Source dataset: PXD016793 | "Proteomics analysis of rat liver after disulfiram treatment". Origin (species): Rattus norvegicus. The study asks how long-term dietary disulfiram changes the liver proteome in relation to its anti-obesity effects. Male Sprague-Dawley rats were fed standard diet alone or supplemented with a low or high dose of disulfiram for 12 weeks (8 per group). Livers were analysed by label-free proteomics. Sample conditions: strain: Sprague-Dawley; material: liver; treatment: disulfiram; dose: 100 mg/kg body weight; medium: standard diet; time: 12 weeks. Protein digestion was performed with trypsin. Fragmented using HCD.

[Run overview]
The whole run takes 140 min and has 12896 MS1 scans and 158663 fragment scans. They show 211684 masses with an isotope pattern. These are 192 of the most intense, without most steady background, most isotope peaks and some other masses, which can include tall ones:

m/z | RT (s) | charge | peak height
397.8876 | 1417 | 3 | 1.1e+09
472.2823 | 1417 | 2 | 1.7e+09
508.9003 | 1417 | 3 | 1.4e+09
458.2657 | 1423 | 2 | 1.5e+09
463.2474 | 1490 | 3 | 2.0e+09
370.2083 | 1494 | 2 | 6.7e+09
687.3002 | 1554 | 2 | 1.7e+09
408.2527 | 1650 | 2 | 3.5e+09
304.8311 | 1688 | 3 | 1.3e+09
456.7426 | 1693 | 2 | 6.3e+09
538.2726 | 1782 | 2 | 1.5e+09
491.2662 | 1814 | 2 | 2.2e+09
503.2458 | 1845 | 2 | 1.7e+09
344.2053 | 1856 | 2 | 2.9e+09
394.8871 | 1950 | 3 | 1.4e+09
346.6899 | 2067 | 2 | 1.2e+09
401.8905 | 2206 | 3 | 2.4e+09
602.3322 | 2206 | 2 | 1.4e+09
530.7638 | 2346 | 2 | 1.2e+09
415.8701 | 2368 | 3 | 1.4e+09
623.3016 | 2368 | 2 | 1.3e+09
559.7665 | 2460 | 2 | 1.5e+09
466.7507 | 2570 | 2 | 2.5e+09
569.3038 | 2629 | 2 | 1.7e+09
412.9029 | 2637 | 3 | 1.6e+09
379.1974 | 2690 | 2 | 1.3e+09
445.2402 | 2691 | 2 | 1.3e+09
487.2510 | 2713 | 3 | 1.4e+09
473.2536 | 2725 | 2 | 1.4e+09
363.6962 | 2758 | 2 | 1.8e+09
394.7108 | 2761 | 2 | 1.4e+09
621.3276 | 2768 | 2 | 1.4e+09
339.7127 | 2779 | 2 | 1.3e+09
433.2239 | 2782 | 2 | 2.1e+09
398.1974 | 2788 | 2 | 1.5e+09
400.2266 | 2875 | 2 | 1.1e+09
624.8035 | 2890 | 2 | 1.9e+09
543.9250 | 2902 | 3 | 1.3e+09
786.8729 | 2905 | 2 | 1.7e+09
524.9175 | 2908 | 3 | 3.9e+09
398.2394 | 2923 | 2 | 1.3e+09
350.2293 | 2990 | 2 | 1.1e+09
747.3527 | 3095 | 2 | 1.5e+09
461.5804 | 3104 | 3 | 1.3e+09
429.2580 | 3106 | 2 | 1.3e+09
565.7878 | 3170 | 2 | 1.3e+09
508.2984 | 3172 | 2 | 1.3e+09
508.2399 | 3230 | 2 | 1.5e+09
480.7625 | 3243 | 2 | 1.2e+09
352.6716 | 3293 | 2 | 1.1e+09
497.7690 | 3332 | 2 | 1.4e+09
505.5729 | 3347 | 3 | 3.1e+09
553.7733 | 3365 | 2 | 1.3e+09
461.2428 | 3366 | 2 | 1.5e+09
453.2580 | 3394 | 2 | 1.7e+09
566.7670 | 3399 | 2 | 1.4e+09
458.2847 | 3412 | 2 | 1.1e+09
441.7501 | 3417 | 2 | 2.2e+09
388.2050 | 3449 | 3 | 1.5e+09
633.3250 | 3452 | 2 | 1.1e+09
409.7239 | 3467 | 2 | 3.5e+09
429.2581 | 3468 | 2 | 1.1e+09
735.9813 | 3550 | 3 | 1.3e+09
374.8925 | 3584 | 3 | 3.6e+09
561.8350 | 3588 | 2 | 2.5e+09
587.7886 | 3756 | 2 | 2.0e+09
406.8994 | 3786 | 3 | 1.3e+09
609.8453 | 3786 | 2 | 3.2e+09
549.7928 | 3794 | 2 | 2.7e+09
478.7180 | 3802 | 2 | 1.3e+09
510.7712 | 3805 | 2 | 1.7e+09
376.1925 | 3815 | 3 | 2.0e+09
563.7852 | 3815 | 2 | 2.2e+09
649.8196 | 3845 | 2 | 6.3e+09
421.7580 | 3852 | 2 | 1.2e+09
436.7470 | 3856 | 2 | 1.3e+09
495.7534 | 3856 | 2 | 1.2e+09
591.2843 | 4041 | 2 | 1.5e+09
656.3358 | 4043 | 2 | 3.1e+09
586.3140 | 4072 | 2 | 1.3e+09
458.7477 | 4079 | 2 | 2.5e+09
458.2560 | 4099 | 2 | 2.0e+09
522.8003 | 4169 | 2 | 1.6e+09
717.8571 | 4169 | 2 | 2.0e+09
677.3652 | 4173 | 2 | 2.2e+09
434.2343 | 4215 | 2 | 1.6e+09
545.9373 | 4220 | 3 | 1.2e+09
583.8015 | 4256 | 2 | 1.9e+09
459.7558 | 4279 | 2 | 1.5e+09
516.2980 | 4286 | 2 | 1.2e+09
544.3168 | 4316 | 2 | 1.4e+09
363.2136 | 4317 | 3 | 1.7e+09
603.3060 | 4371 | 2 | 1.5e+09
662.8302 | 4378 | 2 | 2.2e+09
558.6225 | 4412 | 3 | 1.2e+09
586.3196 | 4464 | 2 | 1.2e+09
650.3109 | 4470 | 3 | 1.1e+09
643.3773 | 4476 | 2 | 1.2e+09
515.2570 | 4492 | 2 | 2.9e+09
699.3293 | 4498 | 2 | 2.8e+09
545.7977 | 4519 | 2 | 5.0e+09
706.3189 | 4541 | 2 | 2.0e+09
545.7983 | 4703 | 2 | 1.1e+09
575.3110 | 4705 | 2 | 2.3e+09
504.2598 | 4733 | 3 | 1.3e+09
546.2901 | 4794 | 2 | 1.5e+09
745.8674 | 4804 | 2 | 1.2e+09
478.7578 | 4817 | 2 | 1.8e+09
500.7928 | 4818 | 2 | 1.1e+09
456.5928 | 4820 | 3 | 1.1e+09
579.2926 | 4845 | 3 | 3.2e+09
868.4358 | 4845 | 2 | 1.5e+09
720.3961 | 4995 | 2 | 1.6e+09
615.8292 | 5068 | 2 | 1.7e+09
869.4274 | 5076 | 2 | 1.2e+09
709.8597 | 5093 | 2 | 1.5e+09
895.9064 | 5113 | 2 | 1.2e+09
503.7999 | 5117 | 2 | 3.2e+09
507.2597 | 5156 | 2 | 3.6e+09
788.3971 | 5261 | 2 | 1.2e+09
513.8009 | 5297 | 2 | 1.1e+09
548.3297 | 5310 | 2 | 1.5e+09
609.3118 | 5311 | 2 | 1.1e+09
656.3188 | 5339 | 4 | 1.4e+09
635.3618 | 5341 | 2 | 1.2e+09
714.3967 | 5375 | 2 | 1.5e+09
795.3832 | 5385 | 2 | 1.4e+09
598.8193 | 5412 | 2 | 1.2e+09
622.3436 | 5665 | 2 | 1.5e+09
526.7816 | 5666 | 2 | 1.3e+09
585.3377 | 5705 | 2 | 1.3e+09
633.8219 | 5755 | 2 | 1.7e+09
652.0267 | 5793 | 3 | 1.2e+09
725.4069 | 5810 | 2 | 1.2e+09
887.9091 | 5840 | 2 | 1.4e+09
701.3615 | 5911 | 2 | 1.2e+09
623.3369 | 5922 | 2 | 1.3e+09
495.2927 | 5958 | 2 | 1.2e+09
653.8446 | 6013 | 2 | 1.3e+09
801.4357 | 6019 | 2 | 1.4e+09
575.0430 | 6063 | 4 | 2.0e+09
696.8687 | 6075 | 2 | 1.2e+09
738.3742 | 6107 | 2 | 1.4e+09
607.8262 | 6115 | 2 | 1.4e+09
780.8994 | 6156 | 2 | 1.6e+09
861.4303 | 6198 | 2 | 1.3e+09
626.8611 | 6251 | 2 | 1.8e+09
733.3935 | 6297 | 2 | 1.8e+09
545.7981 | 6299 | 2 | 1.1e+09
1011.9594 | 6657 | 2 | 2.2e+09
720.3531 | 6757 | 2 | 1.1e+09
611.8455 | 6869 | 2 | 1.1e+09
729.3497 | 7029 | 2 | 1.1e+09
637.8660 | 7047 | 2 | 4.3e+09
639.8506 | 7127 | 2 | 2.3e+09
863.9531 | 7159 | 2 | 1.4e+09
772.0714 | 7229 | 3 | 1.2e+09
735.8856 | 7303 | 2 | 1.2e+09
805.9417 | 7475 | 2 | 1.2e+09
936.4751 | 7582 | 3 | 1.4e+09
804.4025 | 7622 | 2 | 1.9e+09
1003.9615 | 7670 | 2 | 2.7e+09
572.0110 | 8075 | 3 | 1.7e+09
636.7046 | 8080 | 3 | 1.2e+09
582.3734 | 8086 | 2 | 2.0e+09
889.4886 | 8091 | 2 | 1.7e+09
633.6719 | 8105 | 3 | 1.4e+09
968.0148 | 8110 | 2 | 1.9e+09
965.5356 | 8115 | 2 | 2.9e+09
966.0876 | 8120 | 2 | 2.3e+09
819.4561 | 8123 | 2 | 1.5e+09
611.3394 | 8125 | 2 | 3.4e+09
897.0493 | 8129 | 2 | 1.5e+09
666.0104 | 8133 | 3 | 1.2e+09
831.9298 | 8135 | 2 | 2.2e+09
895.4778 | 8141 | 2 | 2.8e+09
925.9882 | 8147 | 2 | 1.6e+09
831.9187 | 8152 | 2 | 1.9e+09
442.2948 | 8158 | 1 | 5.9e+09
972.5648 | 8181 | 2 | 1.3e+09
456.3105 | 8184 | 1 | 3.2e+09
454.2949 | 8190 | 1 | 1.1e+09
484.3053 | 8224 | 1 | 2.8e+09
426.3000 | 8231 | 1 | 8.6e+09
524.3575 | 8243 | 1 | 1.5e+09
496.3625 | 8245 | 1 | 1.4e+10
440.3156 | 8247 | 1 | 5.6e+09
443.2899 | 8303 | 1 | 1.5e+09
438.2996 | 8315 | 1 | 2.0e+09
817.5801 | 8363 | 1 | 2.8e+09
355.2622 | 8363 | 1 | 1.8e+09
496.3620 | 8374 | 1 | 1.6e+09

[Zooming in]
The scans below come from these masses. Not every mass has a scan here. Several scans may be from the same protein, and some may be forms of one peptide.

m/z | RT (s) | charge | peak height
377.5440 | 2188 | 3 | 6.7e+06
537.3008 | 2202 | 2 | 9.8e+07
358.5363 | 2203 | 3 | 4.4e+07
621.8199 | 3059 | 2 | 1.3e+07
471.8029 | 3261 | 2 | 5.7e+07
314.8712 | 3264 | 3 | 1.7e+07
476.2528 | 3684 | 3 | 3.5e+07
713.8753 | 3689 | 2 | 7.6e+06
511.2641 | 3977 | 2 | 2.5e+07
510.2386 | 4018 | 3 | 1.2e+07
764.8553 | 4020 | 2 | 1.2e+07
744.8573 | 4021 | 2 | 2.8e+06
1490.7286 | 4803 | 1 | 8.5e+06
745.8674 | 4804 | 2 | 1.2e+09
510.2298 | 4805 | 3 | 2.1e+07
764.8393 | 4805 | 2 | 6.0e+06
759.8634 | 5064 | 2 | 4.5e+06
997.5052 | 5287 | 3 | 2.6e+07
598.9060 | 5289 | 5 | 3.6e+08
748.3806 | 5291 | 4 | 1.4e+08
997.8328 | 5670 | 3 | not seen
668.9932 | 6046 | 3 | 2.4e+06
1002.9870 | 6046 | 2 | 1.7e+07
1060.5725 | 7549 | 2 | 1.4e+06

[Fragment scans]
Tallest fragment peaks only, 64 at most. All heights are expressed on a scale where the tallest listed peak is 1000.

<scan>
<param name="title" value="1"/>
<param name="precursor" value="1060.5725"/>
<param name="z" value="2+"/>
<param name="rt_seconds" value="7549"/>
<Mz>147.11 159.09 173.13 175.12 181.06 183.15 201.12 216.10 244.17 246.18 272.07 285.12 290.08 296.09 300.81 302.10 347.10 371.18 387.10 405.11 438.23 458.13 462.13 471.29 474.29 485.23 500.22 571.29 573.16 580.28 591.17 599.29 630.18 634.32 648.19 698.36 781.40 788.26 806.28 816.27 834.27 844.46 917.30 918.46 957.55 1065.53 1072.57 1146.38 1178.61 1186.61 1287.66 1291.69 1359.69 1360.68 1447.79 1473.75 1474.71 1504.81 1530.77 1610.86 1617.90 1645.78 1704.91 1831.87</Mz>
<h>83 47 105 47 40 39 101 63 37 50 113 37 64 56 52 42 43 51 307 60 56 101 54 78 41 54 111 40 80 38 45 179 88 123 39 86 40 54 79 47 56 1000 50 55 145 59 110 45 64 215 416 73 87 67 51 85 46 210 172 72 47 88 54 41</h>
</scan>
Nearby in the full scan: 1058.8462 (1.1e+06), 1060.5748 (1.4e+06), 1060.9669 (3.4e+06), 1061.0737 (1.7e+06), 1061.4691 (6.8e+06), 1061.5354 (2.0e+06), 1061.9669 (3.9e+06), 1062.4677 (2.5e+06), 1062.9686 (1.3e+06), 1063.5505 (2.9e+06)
Peptide: SISQSIGGVILFHETLYQK [secure, 99%]
Protein: Fructose-bisphosphate aldolase B (Aldob, P00884)
Fragment ions: y1 = 147.11 | a2 = 173.13 | b2 = 201.12 | y3 = 438.23 | b5-H2O = 485.23 | y6 = 781.40 | y15-NH3^2 = 844.46 | y7 = 918.46 | y8 = 1065.53 | y9 = 1178.61 | y10 = 1291.69 | y12 = 1447.79 | y13 = 1504.81 | y14 = 1617.90 | y15 = 1704.91

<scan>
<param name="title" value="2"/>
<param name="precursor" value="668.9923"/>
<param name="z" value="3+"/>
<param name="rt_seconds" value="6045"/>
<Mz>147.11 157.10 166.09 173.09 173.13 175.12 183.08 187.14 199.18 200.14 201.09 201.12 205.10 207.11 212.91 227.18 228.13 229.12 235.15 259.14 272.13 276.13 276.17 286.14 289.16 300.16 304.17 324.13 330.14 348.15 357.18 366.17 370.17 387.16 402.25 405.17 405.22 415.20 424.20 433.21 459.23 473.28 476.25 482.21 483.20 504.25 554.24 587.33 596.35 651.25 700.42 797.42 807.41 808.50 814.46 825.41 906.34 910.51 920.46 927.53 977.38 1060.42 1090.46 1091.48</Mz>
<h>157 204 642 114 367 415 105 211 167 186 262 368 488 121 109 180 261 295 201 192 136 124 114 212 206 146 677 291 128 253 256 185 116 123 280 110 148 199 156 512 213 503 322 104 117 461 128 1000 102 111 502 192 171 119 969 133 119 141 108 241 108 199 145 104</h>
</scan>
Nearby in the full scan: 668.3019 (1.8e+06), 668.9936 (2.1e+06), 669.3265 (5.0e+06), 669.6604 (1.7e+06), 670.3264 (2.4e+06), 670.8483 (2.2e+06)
Peptide: LSGGMSEEDATLNLNAINR [secure, 99%]
Protein: a variant or close relative of Fructose-bisphosphate aldolase B (Aldob, P00884)
Fragment ions: a2 = 173.13 | y1 = 175.12 | b2 = 201.12 | y2-NH3 = 272.13 | y2 = 289.16 | y3 = 402.25 | y4 = 473.28 | y5 = 587.33 | y6 = 700.42 | y7-NH3 = 797.42 | y7 = 814.46 | b9 = 906.34 | y8-NH3 = 910.51 | y8 = 927.53 | b10 = 977.38 | b11-H2O = 1060.42

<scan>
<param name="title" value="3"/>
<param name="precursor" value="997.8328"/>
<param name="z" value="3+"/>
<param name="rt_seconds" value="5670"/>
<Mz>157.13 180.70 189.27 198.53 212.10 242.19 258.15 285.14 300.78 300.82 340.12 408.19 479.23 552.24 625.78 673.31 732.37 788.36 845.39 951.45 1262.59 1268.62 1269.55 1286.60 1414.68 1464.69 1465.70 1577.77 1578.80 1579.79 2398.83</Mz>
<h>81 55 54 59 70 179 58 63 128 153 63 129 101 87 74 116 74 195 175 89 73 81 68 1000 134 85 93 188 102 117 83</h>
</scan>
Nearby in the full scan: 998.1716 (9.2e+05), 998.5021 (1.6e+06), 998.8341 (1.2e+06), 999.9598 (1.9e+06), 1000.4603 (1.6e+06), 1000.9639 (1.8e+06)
Peptide: ALN[Deamidated]DHHVYLEGTLLKPNMVTAGHAC[Carbamidomethyl]TK [favoured, 80%]
Protein: a variant or close relative of Fructose-bisphosphate aldolase B (Aldob, P00884), if the peptide is right
Fragment ions: a2 = 157.13 | int PN = 212.10 | y3 = 408.19 | y4 = 479.23 | b5 = 552.24 | b11^2 = 625.78 | y6 = 673.31 | b7 = 788.36 | y8 = 845.39 | b8 = 951.45 | y12-NH3 = 1269.55 | y12 = 1286.60 | y13 = 1414.68 | b13 = 1464.69 | b13 M+1 = 1465.70 | b14 = 1577.77

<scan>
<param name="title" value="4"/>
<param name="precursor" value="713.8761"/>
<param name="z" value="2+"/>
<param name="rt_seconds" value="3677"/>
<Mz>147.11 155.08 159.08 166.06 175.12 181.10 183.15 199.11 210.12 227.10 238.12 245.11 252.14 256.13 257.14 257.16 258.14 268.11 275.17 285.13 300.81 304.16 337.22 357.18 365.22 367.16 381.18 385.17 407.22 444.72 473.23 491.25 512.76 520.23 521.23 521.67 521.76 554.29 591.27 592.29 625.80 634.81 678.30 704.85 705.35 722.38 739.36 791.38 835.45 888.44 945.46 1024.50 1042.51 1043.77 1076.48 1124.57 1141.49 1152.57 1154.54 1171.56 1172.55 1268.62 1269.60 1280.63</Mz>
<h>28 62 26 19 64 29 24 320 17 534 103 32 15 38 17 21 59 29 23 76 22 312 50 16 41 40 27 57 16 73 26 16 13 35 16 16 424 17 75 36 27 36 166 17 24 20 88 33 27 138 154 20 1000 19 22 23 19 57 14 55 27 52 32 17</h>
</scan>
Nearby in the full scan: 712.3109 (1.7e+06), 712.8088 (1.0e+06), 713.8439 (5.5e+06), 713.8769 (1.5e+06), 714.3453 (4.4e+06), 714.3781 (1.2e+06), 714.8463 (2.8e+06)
Peptide: [Acetyl]-AHRFPALTSEQK [probable, 90%]
Protein: Fructose-bisphosphate aldolase B (Aldob, P00884)
Fragment ions: y1 = 147.11 | y2-NH3 = 258.14 | y2 = 275.17 | b3 = 407.22 | y4-H2O = 473.23 | y4 = 491.25 | b4 = 554.29 | y5 = 592.29 | precursor-NH3^2 = 705.35 | b6 = 722.38 | b7 = 835.45 | b10 = 1152.57 | b11 = 1280.63
Apparently also in the isolation window: GTPEPGPLSATDER, 2+, precursor 713.85. Ions: b2 = 159.08 | y1 = 175.12 | b3 = 256.13 | y2 = 304.16 | b4 = 385.17 | y4 = 520.23 | y5 = 591.27 | y6 = 678.30 | y7 = 791.38 | y8 = 888.44 | y9 = 945.46 | y10 = 1042.51 | y11 = 1171.56

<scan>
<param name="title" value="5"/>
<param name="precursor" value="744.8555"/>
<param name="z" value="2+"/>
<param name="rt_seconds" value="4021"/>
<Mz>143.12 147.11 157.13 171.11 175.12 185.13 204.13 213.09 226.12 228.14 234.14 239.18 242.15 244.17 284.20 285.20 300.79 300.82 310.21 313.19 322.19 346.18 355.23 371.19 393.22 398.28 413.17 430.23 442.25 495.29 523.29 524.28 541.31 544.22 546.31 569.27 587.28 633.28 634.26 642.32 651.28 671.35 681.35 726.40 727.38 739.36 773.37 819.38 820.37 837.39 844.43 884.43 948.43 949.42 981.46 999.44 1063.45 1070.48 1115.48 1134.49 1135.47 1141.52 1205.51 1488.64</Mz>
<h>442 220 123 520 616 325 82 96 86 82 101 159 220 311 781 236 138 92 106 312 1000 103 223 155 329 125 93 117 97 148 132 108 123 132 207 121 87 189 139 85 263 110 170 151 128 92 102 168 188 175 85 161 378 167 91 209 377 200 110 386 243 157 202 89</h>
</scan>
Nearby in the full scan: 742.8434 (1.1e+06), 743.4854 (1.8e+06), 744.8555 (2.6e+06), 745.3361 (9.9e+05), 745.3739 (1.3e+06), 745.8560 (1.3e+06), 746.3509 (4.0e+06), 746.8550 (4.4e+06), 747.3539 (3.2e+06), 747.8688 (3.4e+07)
Peptide: GILAADE[Dehydrated]SVGTM[Oxidation]GNR [uncertain, 40%]; or GILAADES[Dehydrated]VGTM[Oxidation]GNR [outside chance, 30%]; or GILAADESVGT[Dehydrated]M[Oxidation]GNR [outside chance, 10%]; or GILAAD[Dehydrated]ESVGTM[Oxidation]GNR [outside chance, 5%]
The peaks do not settle the modification site.
Protein: Fructose-bisphosphate aldolase B (Aldob, P00884)
Fragment ions under the best match: a2 = 143.12 | int LA-CO = 157.13 | b2 = 171.11 | y1 = 175.12 | int LA = 185.13 | b3 = 284.20 | y3 = 346.18 | b4 = 355.23 | int LAAD = 371.19 | int DE[Dehydrated]SV = 413.17 | b6-H2O = 523.29 | y6-H2O = 633.28 | y6-NH3 = 634.26 | y6 = 651.28 | b8 = 739.36 | y8-H2O = 819.38 | y8-NH3 = 820.37 | y8 = 837.39 | y9 = 948.43 | y10-CH4SO = 999.44 | y10 = 1063.45 | y11-CH4SO = 1070.48 | y11 = 1134.49 | y12-CH4SO = 1141.52 | y12 = 1205.51

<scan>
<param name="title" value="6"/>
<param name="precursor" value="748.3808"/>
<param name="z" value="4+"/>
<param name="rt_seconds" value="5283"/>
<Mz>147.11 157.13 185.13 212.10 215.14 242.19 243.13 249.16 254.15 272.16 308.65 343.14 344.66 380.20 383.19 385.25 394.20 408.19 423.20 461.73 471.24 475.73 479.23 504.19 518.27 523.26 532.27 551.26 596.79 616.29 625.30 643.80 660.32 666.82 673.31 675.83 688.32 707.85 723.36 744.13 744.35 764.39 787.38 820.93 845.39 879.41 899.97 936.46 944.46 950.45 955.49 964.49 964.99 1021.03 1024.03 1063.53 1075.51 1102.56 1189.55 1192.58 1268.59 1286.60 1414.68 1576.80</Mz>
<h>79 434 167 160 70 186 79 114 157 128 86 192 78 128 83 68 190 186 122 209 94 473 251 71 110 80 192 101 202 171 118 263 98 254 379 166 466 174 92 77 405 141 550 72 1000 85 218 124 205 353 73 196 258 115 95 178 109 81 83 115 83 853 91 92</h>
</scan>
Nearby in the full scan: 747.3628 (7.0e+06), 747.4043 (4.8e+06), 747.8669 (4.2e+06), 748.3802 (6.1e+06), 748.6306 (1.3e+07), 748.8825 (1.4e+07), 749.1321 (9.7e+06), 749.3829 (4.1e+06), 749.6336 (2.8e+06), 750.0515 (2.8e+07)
Peptide: ALNDHHVYLEGTLLKPNMVTAGHAC[Carbamidomethyl]TK [secure, 99%]
Protein: a variant or close relative of Fructose-bisphosphate aldolase B (Aldob, P00884)
Fragment ions: y1 = 147.11 | a2 = 157.13 | b2 = 185.13 | int PN = 212.10 | int TL = 215.14 | int LK = 242.19 | int LE = 243.13 | int GTL-H2O = 254.15 | int GTL = 272.16 | y5^2 = 308.65 | int PNM = 343.14 | b6^2 = 344.66 | int GTLL = 385.25 | b7^2 = 394.20 | y3 = 408.19 | y8^2 = 423.20 | int KPNM = 471.24 | b8^2 = 475.73 | y4 = 479.23 | int NDHH = 504.19 | b9-H2O^2 = 523.26 | b9^2 = 532.27 | b5 = 551.26 | b10^2 = 596.79 | y5 = 616.29 | b11^2 = 625.30 | y12^2 = 643.80 | a6 = 660.32 | b12-H2O^2 = 666.82 | y6 = 673.31 | b12^2 = 675.83 | b6 = 688.32 | y13^2 = 707.85 | b13-H2O^2 = 723.36 | y7 = 744.35 | y14^2 = 764.39 | b7 = 787.38 | y15^2 = 820.93 | y8 = 845.39 | y17^2 = 899.97 | y9 = 944.46 | b8 = 950.45 | y18-H2O^2 = 955.49 | y18^2 = 964.49 | y18^2 M+1 = 964.99 | y19^2 = 1021.03 | b18^2 = 1024.03 | b9 = 1063.53 | y10 = 1075.51 | y20^2 = 1102.56 | y11 = 1189.55 | b10 = 1192.58 | y12-H2O = 1268.59 | y12 = 1286.60 | y13 = 1414.68 | b14 = 1576.80

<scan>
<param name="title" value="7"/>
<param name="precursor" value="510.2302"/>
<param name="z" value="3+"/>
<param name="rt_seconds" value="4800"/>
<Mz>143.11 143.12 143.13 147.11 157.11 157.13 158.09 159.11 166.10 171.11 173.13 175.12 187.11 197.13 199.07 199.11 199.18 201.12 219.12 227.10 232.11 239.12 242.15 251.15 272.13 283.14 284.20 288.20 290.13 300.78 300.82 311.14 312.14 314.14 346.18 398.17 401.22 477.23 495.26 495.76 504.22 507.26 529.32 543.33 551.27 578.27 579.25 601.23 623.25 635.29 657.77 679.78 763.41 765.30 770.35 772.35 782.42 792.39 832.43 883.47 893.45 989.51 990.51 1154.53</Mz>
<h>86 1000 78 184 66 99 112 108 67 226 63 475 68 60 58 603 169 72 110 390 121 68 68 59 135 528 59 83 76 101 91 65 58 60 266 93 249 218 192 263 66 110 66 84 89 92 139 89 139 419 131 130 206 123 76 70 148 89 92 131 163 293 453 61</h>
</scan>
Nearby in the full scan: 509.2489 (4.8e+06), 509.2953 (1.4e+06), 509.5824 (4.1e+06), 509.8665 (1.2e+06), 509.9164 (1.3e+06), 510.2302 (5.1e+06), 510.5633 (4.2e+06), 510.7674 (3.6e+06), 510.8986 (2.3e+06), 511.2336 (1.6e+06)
Peptide: GILAADESVGTMGNR + a calcium ion in place of two protons (+37.947 Da) (site open) [probable, 90%]
Protein: Fructose-bisphosphate aldolase B (Aldob, P00884)
Fragment ions: a2 = 143.12 | y1-H2O = 157.11 | y1-NH3 = 158.09 | b2 = 171.11 | y1 = 175.12 | y4^2 = 239.12 | y2-NH3 = 272.13 | b3 = 284.20 | y3 = 346.18 | y4 = 477.23 | precursor-H2O^3 = 504.22 | y5 = 578.27 | b6 = 579.25 | y12^2 = 623.25 | y6 = 635.29 | y13^2 = 679.78

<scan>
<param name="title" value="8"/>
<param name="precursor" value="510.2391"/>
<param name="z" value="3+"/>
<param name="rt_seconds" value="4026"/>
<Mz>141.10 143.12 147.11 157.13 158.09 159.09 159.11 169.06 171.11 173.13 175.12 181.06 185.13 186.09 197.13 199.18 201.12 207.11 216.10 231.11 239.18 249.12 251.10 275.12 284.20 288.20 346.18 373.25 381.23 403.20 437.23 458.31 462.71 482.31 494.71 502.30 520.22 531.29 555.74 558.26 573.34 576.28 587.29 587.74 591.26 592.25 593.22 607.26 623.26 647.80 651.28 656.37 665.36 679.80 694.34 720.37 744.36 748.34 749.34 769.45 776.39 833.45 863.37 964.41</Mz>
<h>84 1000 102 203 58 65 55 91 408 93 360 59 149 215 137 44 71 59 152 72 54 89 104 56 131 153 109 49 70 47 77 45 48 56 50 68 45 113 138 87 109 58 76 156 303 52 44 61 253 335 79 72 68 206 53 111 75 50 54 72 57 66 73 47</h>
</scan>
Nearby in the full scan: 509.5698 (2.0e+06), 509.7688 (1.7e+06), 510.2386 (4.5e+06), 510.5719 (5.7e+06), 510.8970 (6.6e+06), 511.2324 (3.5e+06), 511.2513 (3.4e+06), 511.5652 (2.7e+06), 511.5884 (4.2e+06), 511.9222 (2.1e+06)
Same precursor as scan 7, but 13 min earlier. A modification may sit on another residue here, which would move the fragments between the two sites. The peaks in common include that scan's b2, b3, y1, y3 and y12^2.
Peptide: GILAADESVGTM[Oxidation]GNR with a sodium ion in place of a proton (+21.982 Da) (unlocalised) [probable, 90%]
Protein: Fructose-bisphosphate aldolase B (Aldob, P00884)
Fragment ions: a2 = 143.12 | y1-NH3 = 158.09 | b2 = 171.11 | y1 = 175.12 | b3 = 284.20 | y3 = 346.18 | y9-CH4SO^2 = 462.71 | y9^2 = 494.71 | y11-CH4SO^2 = 555.74 | y6-CH4SO = 587.29 | y11^2 = 587.74 | y12-CH4SO^2 = 591.26 | y12^2 = 623.26 | y13-CH4SO^2 = 647.80 | y6 = 651.28 | y13^2 = 679.80

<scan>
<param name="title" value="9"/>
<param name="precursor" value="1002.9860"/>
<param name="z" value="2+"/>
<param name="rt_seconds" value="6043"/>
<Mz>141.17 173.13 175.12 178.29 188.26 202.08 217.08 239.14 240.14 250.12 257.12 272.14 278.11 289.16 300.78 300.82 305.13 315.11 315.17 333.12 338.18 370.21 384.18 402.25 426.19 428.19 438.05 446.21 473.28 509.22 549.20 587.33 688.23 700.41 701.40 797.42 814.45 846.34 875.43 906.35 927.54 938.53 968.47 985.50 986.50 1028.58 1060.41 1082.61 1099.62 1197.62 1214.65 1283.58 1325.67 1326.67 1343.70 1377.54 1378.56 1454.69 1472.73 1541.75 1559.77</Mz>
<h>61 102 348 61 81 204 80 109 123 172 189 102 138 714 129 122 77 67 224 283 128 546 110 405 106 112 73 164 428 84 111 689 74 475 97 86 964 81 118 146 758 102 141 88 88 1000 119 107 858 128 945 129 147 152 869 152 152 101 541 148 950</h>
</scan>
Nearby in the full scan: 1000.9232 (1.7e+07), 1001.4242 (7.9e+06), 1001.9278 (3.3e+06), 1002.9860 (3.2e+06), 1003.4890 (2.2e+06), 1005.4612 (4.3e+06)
The same neutral mass as scan 2, at another charge and at about the same time. The peaks in common include scan 2's y1, y2, y3, y4, y5, y6, y7 and y8.
Peptide: LSGGMSEEDATLNLNAINR [secure, 99%]
Protein: a variant or close relative of Fructose-bisphosphate aldolase B (Aldob, P00884)
Fragment ions: a2 = 173.13 | y1 = 175.12 | int SGG = 202.08 | int SE = 217.08 | b3-H2O = 240.14 | y2-NH3 = 272.14 | y2 = 289.16 | b4 = 315.17 | int SGGM = 333.12 | y3 = 402.25 | b5-H2O = 428.19 | b5 = 446.21 | y4 = 473.28 | y5 = 587.33 | y6 = 700.41 | y7-NH3 = 797.42 | y7 = 814.45 | b9 = 906.35 | y8 = 927.54 | y9 = 1028.58 | b11-H2O = 1060.41 | y10 = 1099.62 | y11-NH3 = 1197.62 | y11 = 1214.65 | y12-H2O = 1325.67 | y12-NH3 = 1326.67 | y12 = 1343.70 | y13 = 1472.73 | y14-H2O = 1541.75 | y14 = 1559.77

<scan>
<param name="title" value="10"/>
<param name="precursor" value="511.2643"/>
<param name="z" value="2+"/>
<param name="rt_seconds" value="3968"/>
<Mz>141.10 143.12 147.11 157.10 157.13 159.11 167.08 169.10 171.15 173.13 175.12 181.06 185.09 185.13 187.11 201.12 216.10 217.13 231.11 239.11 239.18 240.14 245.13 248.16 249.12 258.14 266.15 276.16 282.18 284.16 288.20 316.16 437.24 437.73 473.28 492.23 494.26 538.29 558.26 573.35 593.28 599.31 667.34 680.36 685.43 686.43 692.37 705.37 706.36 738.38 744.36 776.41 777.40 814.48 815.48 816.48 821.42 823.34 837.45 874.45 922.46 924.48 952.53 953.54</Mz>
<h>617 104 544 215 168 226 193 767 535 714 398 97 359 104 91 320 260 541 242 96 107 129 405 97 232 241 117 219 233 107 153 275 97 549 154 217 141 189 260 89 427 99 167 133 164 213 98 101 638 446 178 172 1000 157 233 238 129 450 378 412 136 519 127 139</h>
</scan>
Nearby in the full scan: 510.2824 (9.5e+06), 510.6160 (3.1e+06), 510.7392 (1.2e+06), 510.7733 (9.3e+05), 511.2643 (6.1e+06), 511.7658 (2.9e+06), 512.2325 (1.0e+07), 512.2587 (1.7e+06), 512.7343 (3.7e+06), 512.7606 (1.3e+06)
Peptide: FPALTSEQ[Deamidated]K [secure, 99%]
Protein: Fructose-bisphosphate aldolase B (Aldob, P00884)
Fragment ions: y1 = 147.11 | a2 = 217.13 | b2 = 245.13 | y2-H2O = 258.14 | y2 = 276.16 | int PAL = 282.18 | b3 = 316.16 | y8^2 = 437.73 | y4 = 492.23 | y5 = 593.28 | int PALTSE = 599.31 | y6 = 706.36 | y7 = 777.40 | y8 = 874.45

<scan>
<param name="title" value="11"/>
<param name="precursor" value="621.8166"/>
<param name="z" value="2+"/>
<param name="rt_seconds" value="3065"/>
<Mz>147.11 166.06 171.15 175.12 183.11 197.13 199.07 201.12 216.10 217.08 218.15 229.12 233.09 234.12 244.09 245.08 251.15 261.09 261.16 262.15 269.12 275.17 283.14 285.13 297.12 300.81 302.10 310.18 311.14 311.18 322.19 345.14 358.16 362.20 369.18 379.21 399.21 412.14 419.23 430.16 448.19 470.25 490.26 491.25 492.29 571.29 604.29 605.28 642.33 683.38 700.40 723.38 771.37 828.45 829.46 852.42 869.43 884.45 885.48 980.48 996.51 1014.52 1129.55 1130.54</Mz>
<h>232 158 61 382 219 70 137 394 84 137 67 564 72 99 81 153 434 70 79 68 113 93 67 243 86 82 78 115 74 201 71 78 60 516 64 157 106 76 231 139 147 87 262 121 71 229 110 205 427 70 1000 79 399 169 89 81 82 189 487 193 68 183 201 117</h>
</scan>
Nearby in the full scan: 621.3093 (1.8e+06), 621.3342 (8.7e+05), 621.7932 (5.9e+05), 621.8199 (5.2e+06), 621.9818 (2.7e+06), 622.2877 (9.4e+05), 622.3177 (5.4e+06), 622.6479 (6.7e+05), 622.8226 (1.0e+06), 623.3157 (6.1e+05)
Peptide: LDQ[Deamidated]GGAPLAGTNK [probable, 90%]
Protein: Fructose-bisphosphate aldolase B (Aldob, P00884)
Fragment ions: y1 = 147.11 | a2 = 201.12 | int TN = 216.10 | int DQ[Deamidated]-CO = 217.08 | b2 = 229.12 | int Q[Deamidated]GG = 244.09 | int DQ[Deamidated] = 245.08 | y2 = 261.16 | int DQ[Deamidated]G = 302.10 | b3 = 358.16 | y3 = 362.20 | y4 = 419.23 | y5 = 490.26 | y7-NH3 = 683.38 | y7 = 700.40 | y10 = 885.48 | y11-H2O = 996.51 | y11 = 1014.52 | y12 = 1129.55

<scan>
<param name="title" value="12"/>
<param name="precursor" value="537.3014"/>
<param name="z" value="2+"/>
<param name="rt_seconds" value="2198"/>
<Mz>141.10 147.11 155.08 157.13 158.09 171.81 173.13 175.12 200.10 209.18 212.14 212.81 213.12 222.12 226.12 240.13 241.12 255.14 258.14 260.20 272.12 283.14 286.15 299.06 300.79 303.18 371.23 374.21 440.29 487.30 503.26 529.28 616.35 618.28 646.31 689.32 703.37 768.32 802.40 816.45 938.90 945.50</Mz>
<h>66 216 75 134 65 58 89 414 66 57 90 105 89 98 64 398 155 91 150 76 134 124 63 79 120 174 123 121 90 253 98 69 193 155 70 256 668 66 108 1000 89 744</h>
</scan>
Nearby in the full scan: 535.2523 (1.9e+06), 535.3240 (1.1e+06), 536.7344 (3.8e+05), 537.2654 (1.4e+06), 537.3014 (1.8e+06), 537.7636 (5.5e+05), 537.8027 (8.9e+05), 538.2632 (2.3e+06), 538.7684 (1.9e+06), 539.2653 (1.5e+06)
Peptide: KELSEIAQR [secure, 99%]
Protein: Fructose-bisphosphate aldolase B (Aldob, P00884)
Fragment ions: y1-NH3 = 158.09 | y1 = 175.12 | int AQ = 200.10 | b2-H2O = 240.13 | b2-NH3 = 241.12 | b2 = 258.14 | y2-NH3 = 286.15 | y2 = 303.18 | b3 = 371.23 | y3 = 374.21 | y4 = 487.30 | y5 = 616.35 | y6 = 703.37 | y7 = 816.45 | y8 = 945.50

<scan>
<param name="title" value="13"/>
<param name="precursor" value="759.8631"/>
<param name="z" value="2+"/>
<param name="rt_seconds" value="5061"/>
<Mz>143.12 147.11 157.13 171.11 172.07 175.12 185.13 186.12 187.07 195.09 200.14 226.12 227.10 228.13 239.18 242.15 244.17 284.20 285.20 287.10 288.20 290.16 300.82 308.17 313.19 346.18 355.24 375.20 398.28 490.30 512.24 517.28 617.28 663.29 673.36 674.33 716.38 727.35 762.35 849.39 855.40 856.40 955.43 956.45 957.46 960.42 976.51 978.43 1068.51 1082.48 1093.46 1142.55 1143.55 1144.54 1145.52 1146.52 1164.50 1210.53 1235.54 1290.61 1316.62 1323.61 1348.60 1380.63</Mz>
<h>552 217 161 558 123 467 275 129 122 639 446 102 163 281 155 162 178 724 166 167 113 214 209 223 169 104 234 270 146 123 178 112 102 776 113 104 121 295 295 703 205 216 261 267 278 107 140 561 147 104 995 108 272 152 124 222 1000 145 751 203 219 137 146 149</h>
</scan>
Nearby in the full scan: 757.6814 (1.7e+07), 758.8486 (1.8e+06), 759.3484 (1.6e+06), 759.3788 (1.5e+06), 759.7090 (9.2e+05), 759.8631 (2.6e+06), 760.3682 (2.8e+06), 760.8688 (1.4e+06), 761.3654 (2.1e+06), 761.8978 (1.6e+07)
Relative to scan 7, this peptide measures about 9.96 Da lighter. The peaks in common include scan 7's b2, b3, y1 and y3.
Peptide: GILAADESVGT[Formyl]MGNR [probable, 85%]
Protein: Fructose-bisphosphate aldolase B (Aldob, P00884)
Fragment ions: a2 = 143.12 | int LA-CO = 157.13 | b2 = 171.11 | int GN = 172.07 | y1 = 175.12 | int LA = 185.13 | int AD = 187.07 | b3 = 284.20 | y3 = 346.18 | b4 = 355.24 | y6 = 663.29 | y7 = 762.35 | y8 = 849.39 | y9-H2O = 960.42 | y9 = 978.43 | y10 = 1093.46 | y11 = 1164.50 | y12 = 1235.54

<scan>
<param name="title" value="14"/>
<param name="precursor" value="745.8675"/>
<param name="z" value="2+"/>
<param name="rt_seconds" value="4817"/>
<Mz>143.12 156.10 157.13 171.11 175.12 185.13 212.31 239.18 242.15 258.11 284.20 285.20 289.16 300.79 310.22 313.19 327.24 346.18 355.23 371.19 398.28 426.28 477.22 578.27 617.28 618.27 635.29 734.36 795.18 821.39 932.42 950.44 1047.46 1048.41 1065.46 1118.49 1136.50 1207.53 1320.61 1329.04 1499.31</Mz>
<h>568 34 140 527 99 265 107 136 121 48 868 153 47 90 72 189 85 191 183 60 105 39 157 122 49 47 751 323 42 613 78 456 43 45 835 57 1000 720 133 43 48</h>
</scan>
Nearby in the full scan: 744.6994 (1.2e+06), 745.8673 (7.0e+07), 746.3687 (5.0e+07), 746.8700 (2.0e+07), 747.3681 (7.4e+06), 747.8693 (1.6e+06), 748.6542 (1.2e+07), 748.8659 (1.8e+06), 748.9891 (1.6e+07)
Relative to scan 13, the neutral mass is about 27.99 Da lighter. Shared peaks include scan 13's b2, b3, b4, y1 and y3. Moved by the same mass: that scan's y6 to 635.29, y7 to 734.36, y8 to 821.39, y9 to 950.44, y10 to 1065.46.
Peptide: GILAADESVGTMGNR [secure, 99%]
Protein: Fructose-bisphosphate aldolase B (Aldob, P00884)
Fragment ions: a2 = 143.12 | int LA-CO = 157.13 | b2 = 171.11 | y1 = 175.12 | int LA = 185.13 | int AAD = 258.11 | b3 = 284.20 | y2 = 289.16 | a4 = 327.24 | y3 = 346.18 | b4 = 355.23 | int LAAD = 371.19 | a5 = 398.28 | b5 = 426.28 | y4 = 477.22 | y5 = 578.27 | y6-H2O = 617.28 | y6-NH3 = 618.27 | y6 = 635.29 | y7 = 734.36 | y8 = 821.39 | y9-H2O = 932.42 | y9 = 950.44 | y10-H2O = 1047.46 | y10 = 1065.46 | y11-H2O = 1118.49 | y11 = 1136.50 | y12 = 1207.53 | y13 = 1320.61

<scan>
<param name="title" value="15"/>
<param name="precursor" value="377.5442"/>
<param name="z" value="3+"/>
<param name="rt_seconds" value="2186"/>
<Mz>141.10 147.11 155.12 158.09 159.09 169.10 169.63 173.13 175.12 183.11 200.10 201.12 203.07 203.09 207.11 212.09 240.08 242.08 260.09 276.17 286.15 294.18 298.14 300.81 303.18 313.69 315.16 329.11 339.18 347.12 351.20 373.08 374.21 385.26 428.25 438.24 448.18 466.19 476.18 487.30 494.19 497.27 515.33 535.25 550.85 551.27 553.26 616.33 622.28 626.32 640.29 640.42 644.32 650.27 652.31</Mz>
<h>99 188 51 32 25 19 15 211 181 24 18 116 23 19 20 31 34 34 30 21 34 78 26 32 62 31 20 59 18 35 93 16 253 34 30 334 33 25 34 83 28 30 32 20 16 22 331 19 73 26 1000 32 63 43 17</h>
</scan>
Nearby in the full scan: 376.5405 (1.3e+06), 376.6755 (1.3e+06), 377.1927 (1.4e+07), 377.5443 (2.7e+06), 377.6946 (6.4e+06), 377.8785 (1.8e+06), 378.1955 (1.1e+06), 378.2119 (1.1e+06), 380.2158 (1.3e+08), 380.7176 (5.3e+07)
Peptide: K[Carbamidomethyl]ELSEIAQR [outside chance, 35%]; or [Carbamidomethyl]-KELSEIAQR [outside chance, 35%]
The peaks do not settle the modification site.
Protein: Fructose-bisphosphate aldolase B (Aldob, P00884), if the peptide is right
Fragment ions under the best match: y1-NH3 = 158.09 | y1 = 175.12 | y2-NH3 = 286.15 | b2-NH3 = 298.14 | y2 = 303.18 | b2 = 315.16 | y3 = 374.21 | b3 = 428.25 | y4 = 487.30 | b4-H2O = 497.27 | y5 = 616.33 | b5-H2O = 626.32 | b5 = 644.32

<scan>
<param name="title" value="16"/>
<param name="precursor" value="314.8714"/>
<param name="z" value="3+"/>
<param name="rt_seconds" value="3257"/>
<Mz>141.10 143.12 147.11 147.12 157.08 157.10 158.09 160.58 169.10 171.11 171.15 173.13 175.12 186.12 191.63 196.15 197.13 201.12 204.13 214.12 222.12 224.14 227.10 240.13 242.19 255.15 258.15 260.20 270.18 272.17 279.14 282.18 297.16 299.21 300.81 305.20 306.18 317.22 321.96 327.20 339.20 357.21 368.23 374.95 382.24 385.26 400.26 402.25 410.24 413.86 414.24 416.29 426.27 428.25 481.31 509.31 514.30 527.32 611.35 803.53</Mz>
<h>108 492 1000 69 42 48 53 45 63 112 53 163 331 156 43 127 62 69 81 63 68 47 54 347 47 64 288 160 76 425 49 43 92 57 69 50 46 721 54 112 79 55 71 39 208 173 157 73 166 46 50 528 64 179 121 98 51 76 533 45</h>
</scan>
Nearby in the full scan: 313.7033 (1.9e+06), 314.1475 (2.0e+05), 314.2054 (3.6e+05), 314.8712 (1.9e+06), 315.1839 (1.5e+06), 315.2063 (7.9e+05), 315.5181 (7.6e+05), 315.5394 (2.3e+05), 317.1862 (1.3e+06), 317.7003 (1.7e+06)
Peptide: EKGIVVGIK [secure, 99%]
Protein: Fructose-bisphosphate aldolase B (Aldob, P00884)
Fragment ions: int GI-CO = 143.12 | y1 = 147.11 | int VG = 157.10 | int GI = 171.11 | int KG = 186.12 | b2-H2O = 240.13 | y2-H2O = 242.19 | b2 = 258.15 | y2 = 260.20 | int GIV = 270.18 | b3-H2O = 297.16 | y3-H2O = 299.21 | y3 = 317.22 | a4 = 400.26 | b4-H2O = 410.24 | y4 = 416.29 | b4 = 428.25 | b5-H2O = 509.31 | b5 = 527.32

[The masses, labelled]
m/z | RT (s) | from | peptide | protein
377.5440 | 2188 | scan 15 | K[Carbamidomethyl]ELSEIAQR (only a guess) | Aldob, if the peptide is right
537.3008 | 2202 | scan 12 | KELSEIAQR | Aldob
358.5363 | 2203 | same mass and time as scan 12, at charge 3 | KELSEIAQR | Aldob
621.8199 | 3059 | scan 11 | LDQ[Deamidated]GGAPLAGTNK | Aldob
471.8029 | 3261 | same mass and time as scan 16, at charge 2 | EKGIVVGIK | Aldob
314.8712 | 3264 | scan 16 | EKGIVVGIK | Aldob
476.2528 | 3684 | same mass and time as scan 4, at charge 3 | [Acetyl]-AHRFPALTSEQK | Aldob
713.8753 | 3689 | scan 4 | [Acetyl]-AHRFPALTSEQK | Aldob
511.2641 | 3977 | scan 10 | FPALTSEQ[Deamidated]K | Aldob
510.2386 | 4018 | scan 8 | GILAADESVGTM[Oxidation]GNR + a sodium ion in place of a proton (+21.982 Da) (site open) | Aldob
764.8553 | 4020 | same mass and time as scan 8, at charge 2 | GILAADESVGTM[Oxidation]GNR, carrying a sodium ion in place of a proton (+21.982 Da) at an undetermined site | Aldob
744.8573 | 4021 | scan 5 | GILAADE[Dehydrated]SVGTM[Oxidation]GNR (site uncertain) | Aldob
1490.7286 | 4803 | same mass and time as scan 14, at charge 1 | GILAADESVGTMGNR | Aldob
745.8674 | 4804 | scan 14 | GILAADESVGTMGNR | Aldob
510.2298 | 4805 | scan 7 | GILAADESVGTMGNR with a calcium ion in place of two protons (+37.947 Da); the site is not settled | Aldob
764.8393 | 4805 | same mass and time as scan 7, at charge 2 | GILAADESVGTMGNR with a calcium ion in place of two protons (+37.947 Da); the site is not settled | Aldob
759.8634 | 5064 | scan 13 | GILAADESVGT[Formyl]MGNR | Aldob
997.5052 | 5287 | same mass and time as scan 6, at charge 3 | ALNDHHVYLEGTLLKPNMVTAGHAC[Carbamidomethyl]TK | a variant or close relative of Aldob
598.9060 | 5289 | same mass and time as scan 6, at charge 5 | ALNDHHVYLEGTLLKPNMVTAGHAC[Carbamidomethyl]TK | a variant or close relative of Aldob
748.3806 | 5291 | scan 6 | ALNDHHVYLEGTLLKPNMVTAGHAC[Carbamidomethyl]TK | a variant or close relative of Aldob
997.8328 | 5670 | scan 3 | ALN[Deamidated]DHHVYLEGTLLKPNMVTAGHAC[Carbamidomethyl]TK (uncertain) | a variant or close relative of Aldob, if the peptide is right
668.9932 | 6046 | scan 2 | LSGGMSEEDATLNLNAINR | a variant or close relative of Aldob
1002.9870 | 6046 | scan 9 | LSGGMSEEDATLNLNAINR | a variant or close relative of Aldob
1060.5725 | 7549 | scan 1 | SISQSIGGVILFHETLYQK | Aldob

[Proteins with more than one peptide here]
- Scans 1, 2, 4, 5, 6, 7, 8, 9, 10, 11, 12, 13, 14 and 16: 9 peptides of Fructose-bisphosphate aldolase B (Aldob, P00884) or of its close relatives. Scans 3 and 15 may belong here too.